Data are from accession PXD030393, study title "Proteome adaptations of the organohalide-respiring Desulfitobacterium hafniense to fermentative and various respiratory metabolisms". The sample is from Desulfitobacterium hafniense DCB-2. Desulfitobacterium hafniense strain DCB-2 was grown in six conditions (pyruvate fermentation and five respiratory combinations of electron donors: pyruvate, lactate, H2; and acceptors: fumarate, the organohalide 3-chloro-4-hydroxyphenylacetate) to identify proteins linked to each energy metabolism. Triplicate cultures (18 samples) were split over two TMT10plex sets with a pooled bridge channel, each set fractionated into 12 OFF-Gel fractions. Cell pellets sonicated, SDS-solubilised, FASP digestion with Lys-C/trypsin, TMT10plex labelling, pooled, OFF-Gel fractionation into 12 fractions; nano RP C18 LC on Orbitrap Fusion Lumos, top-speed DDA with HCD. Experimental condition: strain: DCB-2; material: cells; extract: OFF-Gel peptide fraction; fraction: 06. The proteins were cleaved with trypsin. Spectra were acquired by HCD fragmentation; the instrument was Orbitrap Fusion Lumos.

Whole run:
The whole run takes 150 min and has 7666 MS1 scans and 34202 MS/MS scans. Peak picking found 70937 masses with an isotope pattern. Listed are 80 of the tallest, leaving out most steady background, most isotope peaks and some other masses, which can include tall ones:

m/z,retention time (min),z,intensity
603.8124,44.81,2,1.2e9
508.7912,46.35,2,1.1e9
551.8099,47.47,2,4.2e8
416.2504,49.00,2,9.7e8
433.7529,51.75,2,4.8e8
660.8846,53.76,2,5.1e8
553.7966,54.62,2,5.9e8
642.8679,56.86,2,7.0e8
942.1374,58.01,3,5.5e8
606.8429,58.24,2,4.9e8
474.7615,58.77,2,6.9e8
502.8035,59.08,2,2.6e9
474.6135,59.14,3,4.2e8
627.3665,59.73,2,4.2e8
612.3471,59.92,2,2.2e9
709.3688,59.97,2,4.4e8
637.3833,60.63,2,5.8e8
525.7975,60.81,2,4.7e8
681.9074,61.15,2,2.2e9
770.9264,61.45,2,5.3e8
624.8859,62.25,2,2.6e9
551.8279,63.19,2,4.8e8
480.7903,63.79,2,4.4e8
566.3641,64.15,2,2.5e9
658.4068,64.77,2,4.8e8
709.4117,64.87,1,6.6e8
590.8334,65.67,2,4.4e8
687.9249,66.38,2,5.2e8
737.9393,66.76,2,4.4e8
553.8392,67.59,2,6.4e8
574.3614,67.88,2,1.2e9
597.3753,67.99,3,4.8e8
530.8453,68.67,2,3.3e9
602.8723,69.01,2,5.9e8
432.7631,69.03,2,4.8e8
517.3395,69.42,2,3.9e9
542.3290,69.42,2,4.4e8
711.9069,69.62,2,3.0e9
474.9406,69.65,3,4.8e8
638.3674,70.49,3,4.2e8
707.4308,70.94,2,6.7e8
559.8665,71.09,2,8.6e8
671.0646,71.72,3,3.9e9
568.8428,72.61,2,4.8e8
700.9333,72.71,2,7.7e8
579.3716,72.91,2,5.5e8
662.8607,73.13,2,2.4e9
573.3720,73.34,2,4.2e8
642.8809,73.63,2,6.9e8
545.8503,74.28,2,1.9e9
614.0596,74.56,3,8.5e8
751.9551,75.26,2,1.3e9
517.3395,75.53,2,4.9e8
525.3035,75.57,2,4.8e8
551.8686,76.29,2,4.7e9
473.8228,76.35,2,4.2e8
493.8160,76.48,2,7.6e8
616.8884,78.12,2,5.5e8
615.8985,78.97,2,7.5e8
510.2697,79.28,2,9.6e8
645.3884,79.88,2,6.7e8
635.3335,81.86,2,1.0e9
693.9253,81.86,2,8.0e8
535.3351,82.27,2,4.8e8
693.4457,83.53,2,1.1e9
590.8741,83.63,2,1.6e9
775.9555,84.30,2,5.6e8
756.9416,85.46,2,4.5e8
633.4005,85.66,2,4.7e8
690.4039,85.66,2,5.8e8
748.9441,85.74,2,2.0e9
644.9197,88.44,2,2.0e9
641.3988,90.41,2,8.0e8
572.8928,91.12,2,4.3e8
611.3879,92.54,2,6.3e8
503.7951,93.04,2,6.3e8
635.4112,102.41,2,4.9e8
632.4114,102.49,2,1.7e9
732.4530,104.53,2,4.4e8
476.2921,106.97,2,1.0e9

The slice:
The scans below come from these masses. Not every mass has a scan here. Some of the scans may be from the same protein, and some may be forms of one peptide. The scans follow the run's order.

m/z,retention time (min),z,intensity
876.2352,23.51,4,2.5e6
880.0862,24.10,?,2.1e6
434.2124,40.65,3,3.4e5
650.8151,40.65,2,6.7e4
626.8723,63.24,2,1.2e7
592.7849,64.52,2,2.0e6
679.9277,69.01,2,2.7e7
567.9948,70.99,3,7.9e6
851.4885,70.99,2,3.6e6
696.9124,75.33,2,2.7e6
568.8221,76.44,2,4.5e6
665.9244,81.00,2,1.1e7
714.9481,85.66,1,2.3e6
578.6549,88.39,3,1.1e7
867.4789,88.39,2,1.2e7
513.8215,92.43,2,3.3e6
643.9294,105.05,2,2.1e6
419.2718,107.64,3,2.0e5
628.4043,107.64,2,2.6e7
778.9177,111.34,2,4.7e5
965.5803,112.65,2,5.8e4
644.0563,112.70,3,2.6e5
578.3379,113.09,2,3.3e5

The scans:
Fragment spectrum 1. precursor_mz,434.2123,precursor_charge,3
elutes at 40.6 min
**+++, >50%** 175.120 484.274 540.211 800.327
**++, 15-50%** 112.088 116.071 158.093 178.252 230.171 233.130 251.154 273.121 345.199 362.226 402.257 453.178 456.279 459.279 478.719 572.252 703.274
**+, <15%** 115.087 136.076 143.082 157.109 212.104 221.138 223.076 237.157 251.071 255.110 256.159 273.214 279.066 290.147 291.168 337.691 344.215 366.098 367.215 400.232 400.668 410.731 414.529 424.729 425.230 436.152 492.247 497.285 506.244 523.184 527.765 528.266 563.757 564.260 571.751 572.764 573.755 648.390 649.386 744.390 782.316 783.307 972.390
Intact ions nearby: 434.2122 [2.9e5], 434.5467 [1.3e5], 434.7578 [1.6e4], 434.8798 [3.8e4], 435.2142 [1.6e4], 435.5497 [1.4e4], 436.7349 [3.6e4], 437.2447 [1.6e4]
Assignments:
- y1+, 175.120
- y2+, 290.147
- y3+, 453.178
- y4+, 540.211
- y5+, 703.274
- y6+, 800.327
- y6++, 400.668
- y7++, 478.719
- b1+, 345.199
- b2++, 251.154
- b5++, 424.729
- b6++, 506.244
- b7++, 563.757
- y1-H2O+, 157.109
- y1-NH3+, 158.093
- y2-NH3+, 273.121
- y3-NH3+, 436.152
- y4-NH3+, 523.184
- y6-H2O+, 782.316
- y6-NH3+, 783.307
- b2-NH3+, 484.274
- b3-NH3++, 291.168
- b4-NH3+, 744.390
- internal SM[Dioxidation]-CO, 223.076
- internal SM[Dioxidation], 251.071
- internal M[Dioxidation]D, 279.066
- internal SM[Dioxidation]D, 366.098
- imm. R-NH3, 112.088
- imm. Y, 136.076
- cleaved tag, 230.171
- b7++ isotope, 564.260
Assignment: [TMT6plex]-DRPYSM[Dioxidation]DR [strong, 90%]
Source protein: Argininosuccinate synthase (argG, B8FWX2)

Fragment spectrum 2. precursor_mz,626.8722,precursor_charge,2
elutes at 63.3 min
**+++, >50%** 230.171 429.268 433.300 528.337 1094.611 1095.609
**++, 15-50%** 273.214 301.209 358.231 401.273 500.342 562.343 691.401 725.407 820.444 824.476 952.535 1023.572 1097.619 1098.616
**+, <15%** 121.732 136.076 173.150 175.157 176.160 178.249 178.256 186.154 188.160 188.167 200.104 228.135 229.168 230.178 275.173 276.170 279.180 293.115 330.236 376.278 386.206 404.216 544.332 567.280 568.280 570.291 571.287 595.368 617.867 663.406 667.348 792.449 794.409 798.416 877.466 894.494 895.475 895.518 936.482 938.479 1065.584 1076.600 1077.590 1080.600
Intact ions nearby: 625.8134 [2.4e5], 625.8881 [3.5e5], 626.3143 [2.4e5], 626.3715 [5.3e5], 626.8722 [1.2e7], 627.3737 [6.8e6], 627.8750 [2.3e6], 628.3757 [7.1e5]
Assignments:
- y1+, 376.278
- y2+, 433.300
- y3+, 562.343
- y4+, 725.407
- y5+, 824.476
- y6+, 895.518
- y7+, 952.535
- b1+, 301.209
- b2+, 358.231
- b3+, 429.268
- b4+, 528.337
- b5+, 691.401
- b6+, 820.444
- b7+, 877.466
- y3-H2O+, 544.332
- a1+, 273.214
- a2+, 330.236
- a3+, 401.273
- a4+, 500.342
- a5+, 663.406
- a6+, 792.449
- precursor-H2O++, 617.867
- internal GAV, 228.135
- internal YE, 293.115
- imm. Y, 136.076
- cleaved tag, 230.171
Assignment: [TMT6plex]-AGAVYEGK[TMT6plex] [very strong, 99%]
Source protein: Argininosuccinate synthase (argG, B8FWX2)

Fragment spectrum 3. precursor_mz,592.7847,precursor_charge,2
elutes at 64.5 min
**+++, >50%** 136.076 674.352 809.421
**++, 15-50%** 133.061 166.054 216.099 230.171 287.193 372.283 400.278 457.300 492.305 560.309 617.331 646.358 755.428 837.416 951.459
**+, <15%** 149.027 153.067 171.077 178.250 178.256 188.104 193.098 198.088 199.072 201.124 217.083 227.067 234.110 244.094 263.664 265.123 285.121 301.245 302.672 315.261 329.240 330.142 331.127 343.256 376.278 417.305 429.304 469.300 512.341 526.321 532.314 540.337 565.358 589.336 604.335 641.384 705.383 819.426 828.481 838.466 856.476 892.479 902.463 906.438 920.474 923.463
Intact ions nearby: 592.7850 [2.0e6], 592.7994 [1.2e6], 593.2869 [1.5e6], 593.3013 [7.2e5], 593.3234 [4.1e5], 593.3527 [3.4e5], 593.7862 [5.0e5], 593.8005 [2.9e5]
Assignments:
- y1+, 133.061
- y2+, 234.110
- b1+, 287.193
- b2+, 400.278
- b3+, 560.309
- b4+, 617.331
- b5+, 674.352
- b6+, 837.416
- b7+, 951.459
- y2-H2O+, 216.099
- y2-NH3+, 217.083
- y3-H2O+, 330.142
- y3-NH3+, 331.127
- a2+, 372.283
- a3+, 532.314
- a4+, 589.336
- a5+, 646.358
- a6+, 809.421
- a7+, 923.463
- imm. Y, 136.076
- cleaved tag, 230.171
Assignment: [TMT6plex]-GLC[Carbamidomethyl]GGYNTN [very strong, 99%]
Source protein: ATP synthase gamma chain (atpG, B8FZ35)

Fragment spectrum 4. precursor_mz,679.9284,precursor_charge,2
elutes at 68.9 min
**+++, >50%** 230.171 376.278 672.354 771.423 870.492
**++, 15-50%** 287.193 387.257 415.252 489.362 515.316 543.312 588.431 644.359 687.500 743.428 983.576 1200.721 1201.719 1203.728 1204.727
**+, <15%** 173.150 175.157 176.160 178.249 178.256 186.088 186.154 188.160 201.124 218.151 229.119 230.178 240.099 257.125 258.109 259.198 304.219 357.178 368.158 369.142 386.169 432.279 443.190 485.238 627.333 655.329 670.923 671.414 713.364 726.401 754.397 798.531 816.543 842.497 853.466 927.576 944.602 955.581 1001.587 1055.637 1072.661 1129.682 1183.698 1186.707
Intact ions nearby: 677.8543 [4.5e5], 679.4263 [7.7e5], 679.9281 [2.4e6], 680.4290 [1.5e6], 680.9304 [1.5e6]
Assignments:
- y1+, 376.278
- y2+, 489.362
- y3+, 588.431
- y4+, 687.500
- y5+, 816.543
- y6+, 944.602
- y7+, 1072.661
- b1+, 287.193
- b2+, 415.252
- b3+, 543.312
- b4+, 672.354
- b5+, 771.423
- b6+, 870.492
- b7+, 983.576
- y5-H2O+, 798.531
- y6-NH3+, 927.576
- y7-NH3+, 1055.637
- b4-NH3+, 655.329
- b5-NH3+, 754.397
- b6-NH3+, 853.466
- a1+, 259.198
- a2+, 387.257
- a3+, 515.316
- a4+, 644.359
- a5+, 743.428
- a6+, 842.497
- a7+, 955.581
- precursor-H2O++, 670.923
- precursor-NH3++, 671.414
- internal EV-CO, 201.124
- internal EV, 229.119
- internal QE-H2O, 240.099
- internal QQ, 257.125
- internal QE, 258.109
- internal QEV, 357.178
- internal QQE-H2O, 368.158
- internal QQE, 386.169
- internal QQEV, 485.238
- cleaved tag, 230.171
Assignment: [TMT6plex]-GQQEVVIK[TMT6plex] [very strong, 99%]
Source protein: Chemotaxis protein CheA (Dhaf_4155, B8FTS1)

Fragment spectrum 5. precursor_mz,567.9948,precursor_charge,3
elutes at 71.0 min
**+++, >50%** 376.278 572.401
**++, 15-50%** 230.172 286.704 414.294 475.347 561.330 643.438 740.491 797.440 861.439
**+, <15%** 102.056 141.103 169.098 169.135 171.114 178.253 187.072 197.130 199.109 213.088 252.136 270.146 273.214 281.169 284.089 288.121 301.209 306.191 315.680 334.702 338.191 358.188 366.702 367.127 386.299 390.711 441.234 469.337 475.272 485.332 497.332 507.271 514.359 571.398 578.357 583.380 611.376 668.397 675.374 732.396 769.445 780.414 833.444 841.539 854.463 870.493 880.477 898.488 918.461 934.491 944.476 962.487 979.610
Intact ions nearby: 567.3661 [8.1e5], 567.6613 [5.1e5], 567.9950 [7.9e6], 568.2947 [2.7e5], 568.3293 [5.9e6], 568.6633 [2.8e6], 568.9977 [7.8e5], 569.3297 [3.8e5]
Assignments:
- y1+, 376.278
- y2+, 475.347
- y3+, 572.401
- y3++, 286.704
- y4+, 643.438
- y5+, 740.491
- y6+, 841.539
- b1+, 301.209
- b2+, 414.294
- b3+, 561.330
- b4+, 675.374
- b5+, 732.396
- b6+, 861.439
- b7+, 962.487
- b3-CH4SO+, 497.332
- b4-CH4SO+, 611.376
- b5-CH4SO+, 668.397
- b6-CH4SO+, 797.440
- b7-CH4SO+, 898.488
- b7-H2O+, 944.476
- a1+, 273.214
- a2+, 386.299
- a6+, 833.444
- a7+, 934.491
- internal PA-CO, 141.103
- internal PA, 169.098
- internal PV-CO, 169.135
- internal TP-CO, 171.114
- internal GE, 187.072
- internal PV, 197.130
- internal TP, 199.109
- internal TPA-H2O, 252.136
- internal TPA, 270.146
- internal GET, 288.121
- imm. E, 102.056
- cleaved tag, 230.172
Assignment: [TMT6plex]-ALM[Oxidation]NGETPAPVK[TMT6plex] [weak, 50%]; or [TMT6plex]-AIM[Oxidation]NGETPAPVK[TMT6plex] [weak, 50%]
Source protein: Chemotaxis protein CheA (Dhaf_4155, B8FTS1)

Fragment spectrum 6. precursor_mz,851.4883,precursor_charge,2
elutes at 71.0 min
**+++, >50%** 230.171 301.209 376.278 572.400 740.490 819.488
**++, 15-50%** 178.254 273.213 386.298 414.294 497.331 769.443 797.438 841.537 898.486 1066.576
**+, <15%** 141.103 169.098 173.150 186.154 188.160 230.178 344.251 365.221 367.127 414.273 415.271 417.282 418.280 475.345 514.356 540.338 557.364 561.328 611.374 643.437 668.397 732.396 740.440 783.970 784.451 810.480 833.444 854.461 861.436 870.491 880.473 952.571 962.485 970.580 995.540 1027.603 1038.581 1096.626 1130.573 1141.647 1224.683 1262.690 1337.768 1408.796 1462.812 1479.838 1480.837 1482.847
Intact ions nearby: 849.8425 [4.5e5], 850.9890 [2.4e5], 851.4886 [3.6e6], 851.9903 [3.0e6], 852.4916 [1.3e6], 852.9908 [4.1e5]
Assignments:
- y1+, 376.278
- y2+, 475.345
- y3+, 572.400
- y4+, 643.437
- y5+, 740.490
- y6+, 841.537
- y7+, 970.580
- y8+, 1027.603
- y9+, 1141.647
- b1+, 301.209
- b2+, 414.294
- b3+, 561.328
- b5+, 732.396
- b6+, 861.436
- b7+, 962.485
- b9+, 1130.573
- y7-H2O+, 952.571
- y10-CH4SO+, 1224.683
- y11-CH4SO+, 1337.768
- b3-CH4SO+, 497.331
- b4-CH4SO+, 611.374
- b5-CH4SO+, 668.397
- b6-CH4SO+, 797.438
- b7-CH4SO+, 898.486
- b8-CH4SO+, 995.540
- b9-CH4SO+, 1066.576
- a1+, 273.213
- a2+, 386.298
- a6+, 833.444
- precursor-CH4SO++, 819.488
- internal PA-CO, 141.103
- internal PA, 169.098
- internal PAPV, 365.221
- cleaved tag, 230.171
Assignment: [TMT6plex]-ALM[Oxidation]NGETPAPVK[TMT6plex] [weak, 50%]; or [TMT6plex]-AIM[Oxidation]NGETPAPVK[TMT6plex] [weak, 50%]
Source protein: Chemotaxis protein CheA (Dhaf_4155, B8FTS1)

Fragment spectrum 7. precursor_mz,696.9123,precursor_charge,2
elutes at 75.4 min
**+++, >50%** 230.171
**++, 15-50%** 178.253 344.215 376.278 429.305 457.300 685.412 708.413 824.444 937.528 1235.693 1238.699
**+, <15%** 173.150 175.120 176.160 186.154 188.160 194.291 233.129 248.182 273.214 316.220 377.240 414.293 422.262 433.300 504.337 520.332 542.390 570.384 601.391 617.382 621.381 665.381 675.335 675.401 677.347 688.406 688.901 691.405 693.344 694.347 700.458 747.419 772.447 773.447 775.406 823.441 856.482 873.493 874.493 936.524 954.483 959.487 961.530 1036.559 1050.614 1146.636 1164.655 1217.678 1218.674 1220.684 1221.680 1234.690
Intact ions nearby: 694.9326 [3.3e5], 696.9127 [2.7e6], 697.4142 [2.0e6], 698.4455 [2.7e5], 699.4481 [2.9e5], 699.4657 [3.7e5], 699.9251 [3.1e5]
Assignments:
- y1+, 376.278
- y2+, 433.300
- y3+, 520.332
- y4+, 621.381
- y5+, 708.413
- y6+, 823.441
- y7+, 936.524
- b1+, 344.215
- b2+, 457.300
- b3+, 570.384
- b4+, 685.412
- b5+, 772.447
- b6+, 873.493
- a1+, 316.220
- a2+, 429.305
- a3+, 542.390
- precursor-NH3++, 688.406
- cleaved tag, 230.171
Assignment: [TMT6plex]-NLLDSTSGK[TMT6plex] [very strong, 99%]
Source protein: ATP-dependent helicase/nuclease subunit A (addA, B8FXD7)

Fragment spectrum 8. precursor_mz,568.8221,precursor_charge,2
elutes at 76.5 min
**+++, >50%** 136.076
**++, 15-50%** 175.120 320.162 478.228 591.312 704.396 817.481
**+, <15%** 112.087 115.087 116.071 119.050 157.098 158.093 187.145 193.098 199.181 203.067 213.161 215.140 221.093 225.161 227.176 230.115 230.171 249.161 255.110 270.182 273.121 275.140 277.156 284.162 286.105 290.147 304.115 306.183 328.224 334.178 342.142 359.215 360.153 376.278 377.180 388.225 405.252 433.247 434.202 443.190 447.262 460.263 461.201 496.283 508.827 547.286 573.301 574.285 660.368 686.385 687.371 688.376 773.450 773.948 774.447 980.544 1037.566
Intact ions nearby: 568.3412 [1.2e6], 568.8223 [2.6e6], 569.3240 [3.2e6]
Assignments:
- y1+, 175.120
- y2+, 290.147
- y3+, 377.180
- y4+, 478.228
- y5+, 591.312
- y6+, 704.396
- y7+, 817.481
- y8+, 980.544
- y9+, 1037.566
- b2+, 157.098
- b3+, 320.162
- b4+, 433.247
- y1-NH3+, 158.093
- y2-NH3+, 273.121
- y3-NH3+, 360.153
- y4-NH3+, 461.201
- y5-H2O+, 573.301
- y5-NH3+, 574.285
- y6-H2O+, 686.385
- y6-NH3+, 687.371
- a4+, 405.252
- internal IT-CO, 187.145
- internal GY-CO, 193.098
- internal II-CO, 199.181
- internal SD, 203.067
- internal IT, 215.140
- internal GY, 221.093
- internal II, 227.176
- internal YI-CO, 249.161
- internal YI, 277.156
- internal TSD-H2O, 286.105
- internal TSD, 304.115
- internal IIT, 328.224
- internal GYI, 334.178
- internal GYII, 447.262
- imm. R-NH3, 112.087
- imm. Y, 136.076
Assignment: VGYIIITSDR [very strong, 99%]
Source protein: ATP synthase gamma chain (atpG, B8FZ35)

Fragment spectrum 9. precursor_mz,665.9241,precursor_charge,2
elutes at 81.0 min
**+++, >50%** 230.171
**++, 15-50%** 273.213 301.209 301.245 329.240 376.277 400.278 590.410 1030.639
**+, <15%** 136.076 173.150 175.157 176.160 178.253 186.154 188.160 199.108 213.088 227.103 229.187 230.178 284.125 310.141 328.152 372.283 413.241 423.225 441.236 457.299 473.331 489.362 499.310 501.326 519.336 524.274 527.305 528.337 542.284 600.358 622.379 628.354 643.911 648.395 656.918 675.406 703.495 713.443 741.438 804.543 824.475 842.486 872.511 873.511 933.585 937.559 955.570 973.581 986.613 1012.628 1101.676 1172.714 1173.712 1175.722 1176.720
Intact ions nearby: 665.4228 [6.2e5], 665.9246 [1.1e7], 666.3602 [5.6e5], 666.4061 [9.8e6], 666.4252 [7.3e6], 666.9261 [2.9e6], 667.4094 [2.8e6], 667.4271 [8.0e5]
Assignments:
- y1+, 376.277
- y2+, 489.362
- y3+, 590.410
- y4+, 703.495
- y5+, 804.543
- y6+, 933.585
- y7+, 1030.639
- b1+, 301.209
- b3+, 527.305
- b4+, 628.354
- b5+, 741.438
- b6+, 842.486
- b7+, 955.570
- y7-H2O+, 1012.628
- b6-H2O+, 824.475
- b7-H2O+, 937.559
- a1+, 273.213
- a3+, 499.310
- a4+, 600.358
- a5+, 713.443
- precursor-H2O++, 656.918
- internal PET-H2O, 310.141
- internal PET, 328.152
- internal PETI, 441.236
- internal PETIT, 542.284
- cleaved tag, 230.171
Assignment: [TMT6plex]-APETITLK[TMT6plex] [very strong, 99%]
Source protein: FlgN family protein (Dhaf_4196, B8FTW1)

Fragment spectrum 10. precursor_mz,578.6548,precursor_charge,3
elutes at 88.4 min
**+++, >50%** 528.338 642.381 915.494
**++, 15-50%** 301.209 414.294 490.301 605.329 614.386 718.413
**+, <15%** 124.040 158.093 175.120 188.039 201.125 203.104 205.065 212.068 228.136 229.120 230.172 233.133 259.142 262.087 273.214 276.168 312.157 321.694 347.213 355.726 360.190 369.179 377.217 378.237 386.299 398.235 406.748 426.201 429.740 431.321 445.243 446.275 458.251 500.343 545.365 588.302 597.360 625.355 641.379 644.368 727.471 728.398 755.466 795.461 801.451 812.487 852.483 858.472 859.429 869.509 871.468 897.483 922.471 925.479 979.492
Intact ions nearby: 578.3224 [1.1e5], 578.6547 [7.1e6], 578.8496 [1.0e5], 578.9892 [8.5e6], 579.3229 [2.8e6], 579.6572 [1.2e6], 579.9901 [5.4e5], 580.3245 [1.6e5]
Assignments:
- y1+, 175.120
- y2+, 276.168
- y3+, 377.217
- y4+, 490.301
- y5+, 605.329
- y6+, 718.413
- y8+, 922.471
- y9+, 979.492
- b1+, 301.209
- b2+, 414.294
- b3+, 528.338
- b4+, 642.381
- b5+, 755.466
- b6+, 812.487
- b7+, 869.509
- y1-NH3+, 158.093
- y2-NH3+, 259.142
- y3-NH3+, 360.190
- y5-NH3+, 588.302
- y7-CH4SO+, 801.451
- y8-CH4SO+, 858.472
- y9-CH4SO+, 915.494
- b4-NH3+, 625.355
- b6-NH3+, 795.461
- b7-NH3+, 852.483
- a1+, 273.214
- a2+, 386.299
- a3+, 500.343
- a4+, 614.386
- a5+, 727.471
- internal ID-CO, 201.125
- internal TT, 203.104
- internal GM[Oxidation], 205.065
- internal LN, 228.136
- internal ID, 229.120
- internal GGM[Oxidation], 262.087
- cleaved tag, 230.172
Assignment: [TMT6plex]-ALNNLGGM[Oxidation]IDITTR [very strong, 99%]
Source protein: Chemotaxis protein CheA (Dhaf_4155, B8FTS1)

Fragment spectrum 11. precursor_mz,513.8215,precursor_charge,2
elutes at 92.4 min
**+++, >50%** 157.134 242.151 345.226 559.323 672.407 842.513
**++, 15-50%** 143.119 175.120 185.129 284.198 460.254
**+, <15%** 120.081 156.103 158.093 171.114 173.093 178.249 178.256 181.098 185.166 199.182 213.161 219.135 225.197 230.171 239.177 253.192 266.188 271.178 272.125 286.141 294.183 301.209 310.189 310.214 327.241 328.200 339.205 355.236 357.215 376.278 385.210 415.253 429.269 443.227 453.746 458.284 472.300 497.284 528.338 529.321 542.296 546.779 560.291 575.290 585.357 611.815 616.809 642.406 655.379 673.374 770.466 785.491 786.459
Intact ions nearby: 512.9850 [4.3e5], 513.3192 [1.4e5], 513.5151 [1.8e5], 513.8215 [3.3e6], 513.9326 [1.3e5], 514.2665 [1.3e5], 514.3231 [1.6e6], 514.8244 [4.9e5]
Assignments:
- y1+, 175.120
- y3+, 345.226
- y4+, 460.254
- y5+, 559.323
- y6+, 672.407
- y7+, 785.491
- y8+, 842.513
- b2+, 185.129
- b3+, 242.151
- b4+, 355.236
- y1-NH3+, 158.093
- y2-NH3+, 271.178
- y3-NH3+, 328.200
- y4-NH3+, 443.227
- y5-NH3+, 542.296
- y6-NH3+, 655.379
- a2+, 157.134
- a4+, 327.241
- internal LG-CO, 143.119
- internal LG, 171.114
- internal IV-CO, 185.166
- internal IV, 213.161
- internal VDG, 272.125
- internal LGL, 284.198
- internal DGL, 286.141
- internal IVDG, 385.210
Assignment: ALGLIVDGLR [very strong, 99%]
Source protein: Chemotaxis protein CheA (Dhaf_4155, B8FTS1)

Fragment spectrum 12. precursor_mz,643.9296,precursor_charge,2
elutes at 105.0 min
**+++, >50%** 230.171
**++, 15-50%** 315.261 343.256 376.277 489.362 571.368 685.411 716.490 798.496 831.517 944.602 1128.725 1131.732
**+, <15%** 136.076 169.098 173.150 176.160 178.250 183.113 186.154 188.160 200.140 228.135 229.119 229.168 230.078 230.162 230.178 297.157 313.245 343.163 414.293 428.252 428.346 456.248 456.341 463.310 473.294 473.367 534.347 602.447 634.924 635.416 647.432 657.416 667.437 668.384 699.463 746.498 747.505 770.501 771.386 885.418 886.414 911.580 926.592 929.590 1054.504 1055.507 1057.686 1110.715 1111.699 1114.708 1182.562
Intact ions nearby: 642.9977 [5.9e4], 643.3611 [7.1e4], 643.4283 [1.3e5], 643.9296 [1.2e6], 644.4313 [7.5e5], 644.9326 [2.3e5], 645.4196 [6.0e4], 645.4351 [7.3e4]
Assignments:
- y1+, 376.277
- y2+, 489.362
- y3+, 602.447
- y4+, 716.490
- y5+, 831.517
- y6+, 944.602
- b1+, 343.256
- b2+, 456.341
- b3+, 571.368
- b4+, 685.411
- b5+, 798.496
- b6+, 911.580
- y4-NH3+, 699.463
- y6-H2O+, 926.592
- b4-NH3+, 668.384
- a1+, 315.261
- a2+, 428.346
- a4+, 657.416
- a5+, 770.501
- precursor-H2O++, 634.924
- precursor-NH3++, 635.416
- internal NI-CO, 200.140
- internal NI, 228.135
- internal LD, 229.119
- internal DN, 230.078
- internal LDN, 343.163
- internal LDNI, 456.248
- cleaved tag, 230.171
Assignment: [TMT6plex]-ILDNILK[TMT6plex] [very strong, 99%]
Source protein: Metal-sensitive transcriptional repressor (Dhaf_0855, B8FX32)

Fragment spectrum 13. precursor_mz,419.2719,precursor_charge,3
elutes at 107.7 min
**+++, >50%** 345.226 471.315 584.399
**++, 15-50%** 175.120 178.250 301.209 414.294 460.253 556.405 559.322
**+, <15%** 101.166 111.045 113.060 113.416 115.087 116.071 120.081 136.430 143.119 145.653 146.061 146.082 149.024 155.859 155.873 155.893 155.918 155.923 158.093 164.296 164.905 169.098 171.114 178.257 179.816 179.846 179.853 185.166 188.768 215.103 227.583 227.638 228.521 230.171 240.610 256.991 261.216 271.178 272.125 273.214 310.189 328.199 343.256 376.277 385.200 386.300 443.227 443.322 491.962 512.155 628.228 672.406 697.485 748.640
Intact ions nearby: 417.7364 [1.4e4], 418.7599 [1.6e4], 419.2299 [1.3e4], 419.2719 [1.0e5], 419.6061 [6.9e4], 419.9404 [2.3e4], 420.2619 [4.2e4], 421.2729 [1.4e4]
Against scan 11, the neutral mass is about 229.17 Da heavier. The peaks in common include scan 11's y1+, y3+, y4+, y5+ and y6+. Moved by the same mass: scan 11's b2+ to 414.294, b3+ to 471.315, b4+ to 584.399.
Assignments:
- y1+, 175.120
- y3+, 345.226
- y4+, 460.253
- y5+, 559.322
- y6+, 672.406
- b1+, 301.209
- b2+, 414.294
- b3+, 471.315
- b4+, 584.399
- b5+, 697.485
- y1-NH3+, 158.093
- y2-NH3+, 271.178
- y3-NH3+, 328.199
- y4-NH3+, 443.227
- a1+, 273.214
- a2+, 386.300
- a3+, 443.322
- a4+, 556.405
- internal LG-CO, 143.119
- internal LG, 171.114
- internal VD, 215.103
- internal VDG, 272.125
- cleaved tag, 230.171
Assignment: [TMT6plex]-ALGLIVDGLR [very strong, 99%]
Source protein: Chemotaxis protein CheA (Dhaf_4155, B8FTS1)

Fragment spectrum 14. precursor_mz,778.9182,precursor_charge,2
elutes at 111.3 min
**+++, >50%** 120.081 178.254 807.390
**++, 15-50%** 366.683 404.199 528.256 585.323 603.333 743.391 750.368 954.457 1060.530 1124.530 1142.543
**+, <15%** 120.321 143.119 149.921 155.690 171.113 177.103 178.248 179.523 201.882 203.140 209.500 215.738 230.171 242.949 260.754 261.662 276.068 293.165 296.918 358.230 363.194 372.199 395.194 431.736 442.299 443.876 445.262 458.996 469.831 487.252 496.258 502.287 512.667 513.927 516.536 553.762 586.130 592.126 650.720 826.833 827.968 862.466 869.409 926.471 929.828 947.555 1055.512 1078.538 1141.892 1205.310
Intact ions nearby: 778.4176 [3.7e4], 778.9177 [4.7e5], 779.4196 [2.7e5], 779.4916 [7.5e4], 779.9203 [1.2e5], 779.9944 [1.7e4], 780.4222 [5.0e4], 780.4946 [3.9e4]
Assignments:
- y2+, 203.140
- b2+, 358.230
- b3+, 445.262
- b4+, 502.287
- b5+, 603.333
- b6+, 750.368
- b7+, 807.390
- b8+, 954.457
- b9+, 1055.512
- b10+, 1142.543
- b5-H2O+, 585.323
- b7-CH4SO+, 743.391
- b10-CH4SO+, 1078.538
- b10-H2O+, 1124.530
- a8+, 926.471
- imm. F, 120.081
- cleaved tag, 230.171
Assignment: [TMT6plex]-GASGTM[Oxidation]GFTSIVAL [very strong, 99%]
Source protein: Chemotaxis protein CheA (Dhaf_4155, B8FTS1)

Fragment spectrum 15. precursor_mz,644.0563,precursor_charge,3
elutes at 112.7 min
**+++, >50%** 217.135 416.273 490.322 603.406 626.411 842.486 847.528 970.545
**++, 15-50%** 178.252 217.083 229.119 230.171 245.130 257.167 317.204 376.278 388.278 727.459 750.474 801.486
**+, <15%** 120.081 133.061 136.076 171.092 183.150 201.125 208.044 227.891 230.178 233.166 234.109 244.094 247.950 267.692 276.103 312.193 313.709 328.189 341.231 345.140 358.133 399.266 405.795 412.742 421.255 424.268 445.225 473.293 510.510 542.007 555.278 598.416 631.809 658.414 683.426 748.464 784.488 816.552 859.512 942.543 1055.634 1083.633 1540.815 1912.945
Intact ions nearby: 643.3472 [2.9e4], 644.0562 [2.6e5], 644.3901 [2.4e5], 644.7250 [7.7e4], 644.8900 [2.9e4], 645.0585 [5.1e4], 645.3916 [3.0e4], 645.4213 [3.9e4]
Assignments:
- y1+, 376.278
- y2+, 490.322
- y3+, 603.406
- y4+, 750.474
- y5+, 847.528
- y5++, 424.268
- b1+, 317.204
- b2+, 416.273
- b4+, 626.411
- b5+, 727.459
- b6+, 842.486
- b7+, 970.545
- b8+, 1083.633
- y2-NH3+, 473.293
- a2+, 388.278
- a4+, 598.416
- a8+, 1055.634
- internal TD, 217.083
- internal PF-CO, 217.135
- internal DQ, 244.094
- internal PF, 245.130
- internal PLT, 312.193
- internal TDQ, 345.140
- internal PLTDQ, 555.278
- imm. F, 120.081
- cleaved tag, 230.171
Assignment: [TMT6plex]-SVPLTDQLPFLNK[TMT6plex] [very strong, 99%]
Source protein: ATP-dependent helicase/nuclease subunit A (addA, B8FXD7)

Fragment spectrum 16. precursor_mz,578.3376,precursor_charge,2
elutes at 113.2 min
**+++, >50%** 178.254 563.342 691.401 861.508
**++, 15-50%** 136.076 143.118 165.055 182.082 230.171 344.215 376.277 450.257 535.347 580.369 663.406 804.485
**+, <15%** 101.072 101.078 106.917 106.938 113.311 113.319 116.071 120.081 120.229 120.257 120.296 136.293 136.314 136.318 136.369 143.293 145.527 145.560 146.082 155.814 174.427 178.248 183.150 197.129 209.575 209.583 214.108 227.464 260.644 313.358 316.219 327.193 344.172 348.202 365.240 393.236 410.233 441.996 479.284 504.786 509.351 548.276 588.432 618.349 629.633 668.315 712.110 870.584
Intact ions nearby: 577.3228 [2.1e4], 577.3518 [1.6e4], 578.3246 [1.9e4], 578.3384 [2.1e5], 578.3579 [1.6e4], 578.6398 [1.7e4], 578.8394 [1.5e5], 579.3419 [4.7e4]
Assignments:
- y1+, 182.082
- b1+, 393.236
- b2+, 450.257
- b3+, 563.342
- b4+, 691.401
- b5+, 804.485
- b6+, 861.508
- a1+, 365.240
- a3+, 535.347
- a4+, 663.406
- imm. Q, 101.072
- imm. Y, 136.076
- cleaved tag, 230.171
Assignment: [TMT6plex]-YGLQLGLY [very strong, 99%]
Source protein: ATP-dependent helicase/nuclease subunit A (addA, B8FXD7)

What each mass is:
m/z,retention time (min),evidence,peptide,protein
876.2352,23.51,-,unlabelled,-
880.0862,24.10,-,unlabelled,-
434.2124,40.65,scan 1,[TMT6plex]-DRPYSM[Dioxidation]DR,argG
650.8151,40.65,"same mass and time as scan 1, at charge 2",[TMT6plex]-DRPYSM[Dioxidation]DR,argG
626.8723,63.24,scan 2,[TMT6plex]-AGAVYEGK[TMT6plex],argG
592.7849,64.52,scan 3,[TMT6plex]-GLC[Carbamidomethyl]GGYNTN,atpG
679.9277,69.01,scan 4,[TMT6plex]-GQQEVVIK[TMT6plex],Chemotaxis protein CheA (B8FTS1)
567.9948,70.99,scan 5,[TMT6plex]-ALM[Oxidation]NGETPAPVK[TMT6plex] (I or L uncertain),Chemotaxis protein CheA (B8FTS1)
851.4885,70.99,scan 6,[TMT6plex]-ALM[Oxidation]NGETPAPVK[TMT6plex] (I or L uncertain),Chemotaxis protein CheA (B8FTS1)
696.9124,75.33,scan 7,[TMT6plex]-NLLDSTSGK[TMT6plex],addA
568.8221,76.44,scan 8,VGYIIITSDR,atpG
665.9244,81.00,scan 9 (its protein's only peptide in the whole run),[TMT6plex]-APETITLK[TMT6plex],FlgN family protein (B8FTW1) (rests on one peptide)
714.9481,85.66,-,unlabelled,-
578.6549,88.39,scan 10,[TMT6plex]-ALNNLGGM[Oxidation]IDITTR,Chemotaxis protein CheA (B8FTS1)
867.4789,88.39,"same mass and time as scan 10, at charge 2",[TMT6plex]-ALNNLGGM[Oxidation]IDITTR,Chemotaxis protein CheA (B8FTS1)
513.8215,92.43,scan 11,ALGLIVDGLR,Chemotaxis protein CheA (B8FTS1)
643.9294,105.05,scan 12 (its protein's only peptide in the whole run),[TMT6plex]-ILDNILK[TMT6plex],Metal-sensitive transcriptional repressor (B8FX32) (rests on one peptide)
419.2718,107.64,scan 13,[TMT6plex]-ALGLIVDGLR,Chemotaxis protein CheA (B8FTS1)
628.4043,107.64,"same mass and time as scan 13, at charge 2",[TMT6plex]-ALGLIVDGLR,Chemotaxis protein CheA (B8FTS1)
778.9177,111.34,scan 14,[TMT6plex]-GASGTM[Oxidation]GFTSIVAL,Chemotaxis protein CheA (B8FTS1)
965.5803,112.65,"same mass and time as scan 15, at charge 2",[TMT6plex]-SVPLTDQLPFLNK[TMT6plex],addA
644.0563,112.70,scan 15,[TMT6plex]-SVPLTDQLPFLNK[TMT6plex],addA
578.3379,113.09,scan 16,[TMT6plex]-YGLQLGLY,addA

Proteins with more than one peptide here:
- Scans 1 and 2: 2 peptides of Argininosuccinate synthase (argG, B8FWX2). These scans cover residues 77-84 and 170-177 of its 401 residues.
- Scans 3 and 8: 2 peptides of ATP synthase gamma chain (atpG, B8FZ35). These scans cover residues 76-94 of its 281 residues.
- Scans 4, 5, 6, 10, 11, 13 and 14: 5 peptides of Chemotaxis protein CheA (Dhaf_4155, B8FTS1). These scans cover residues 60-73, 132-143, 561-574 and 670-687 of its 729 residues.
- Scans 7, 15 and 16: 3 peptides of ATP-dependent helicase/nuclease subunit A (addA, B8FXD7). These scans cover residues 334-346, 1265-1273 and 1342-1349 of its 1392 residues.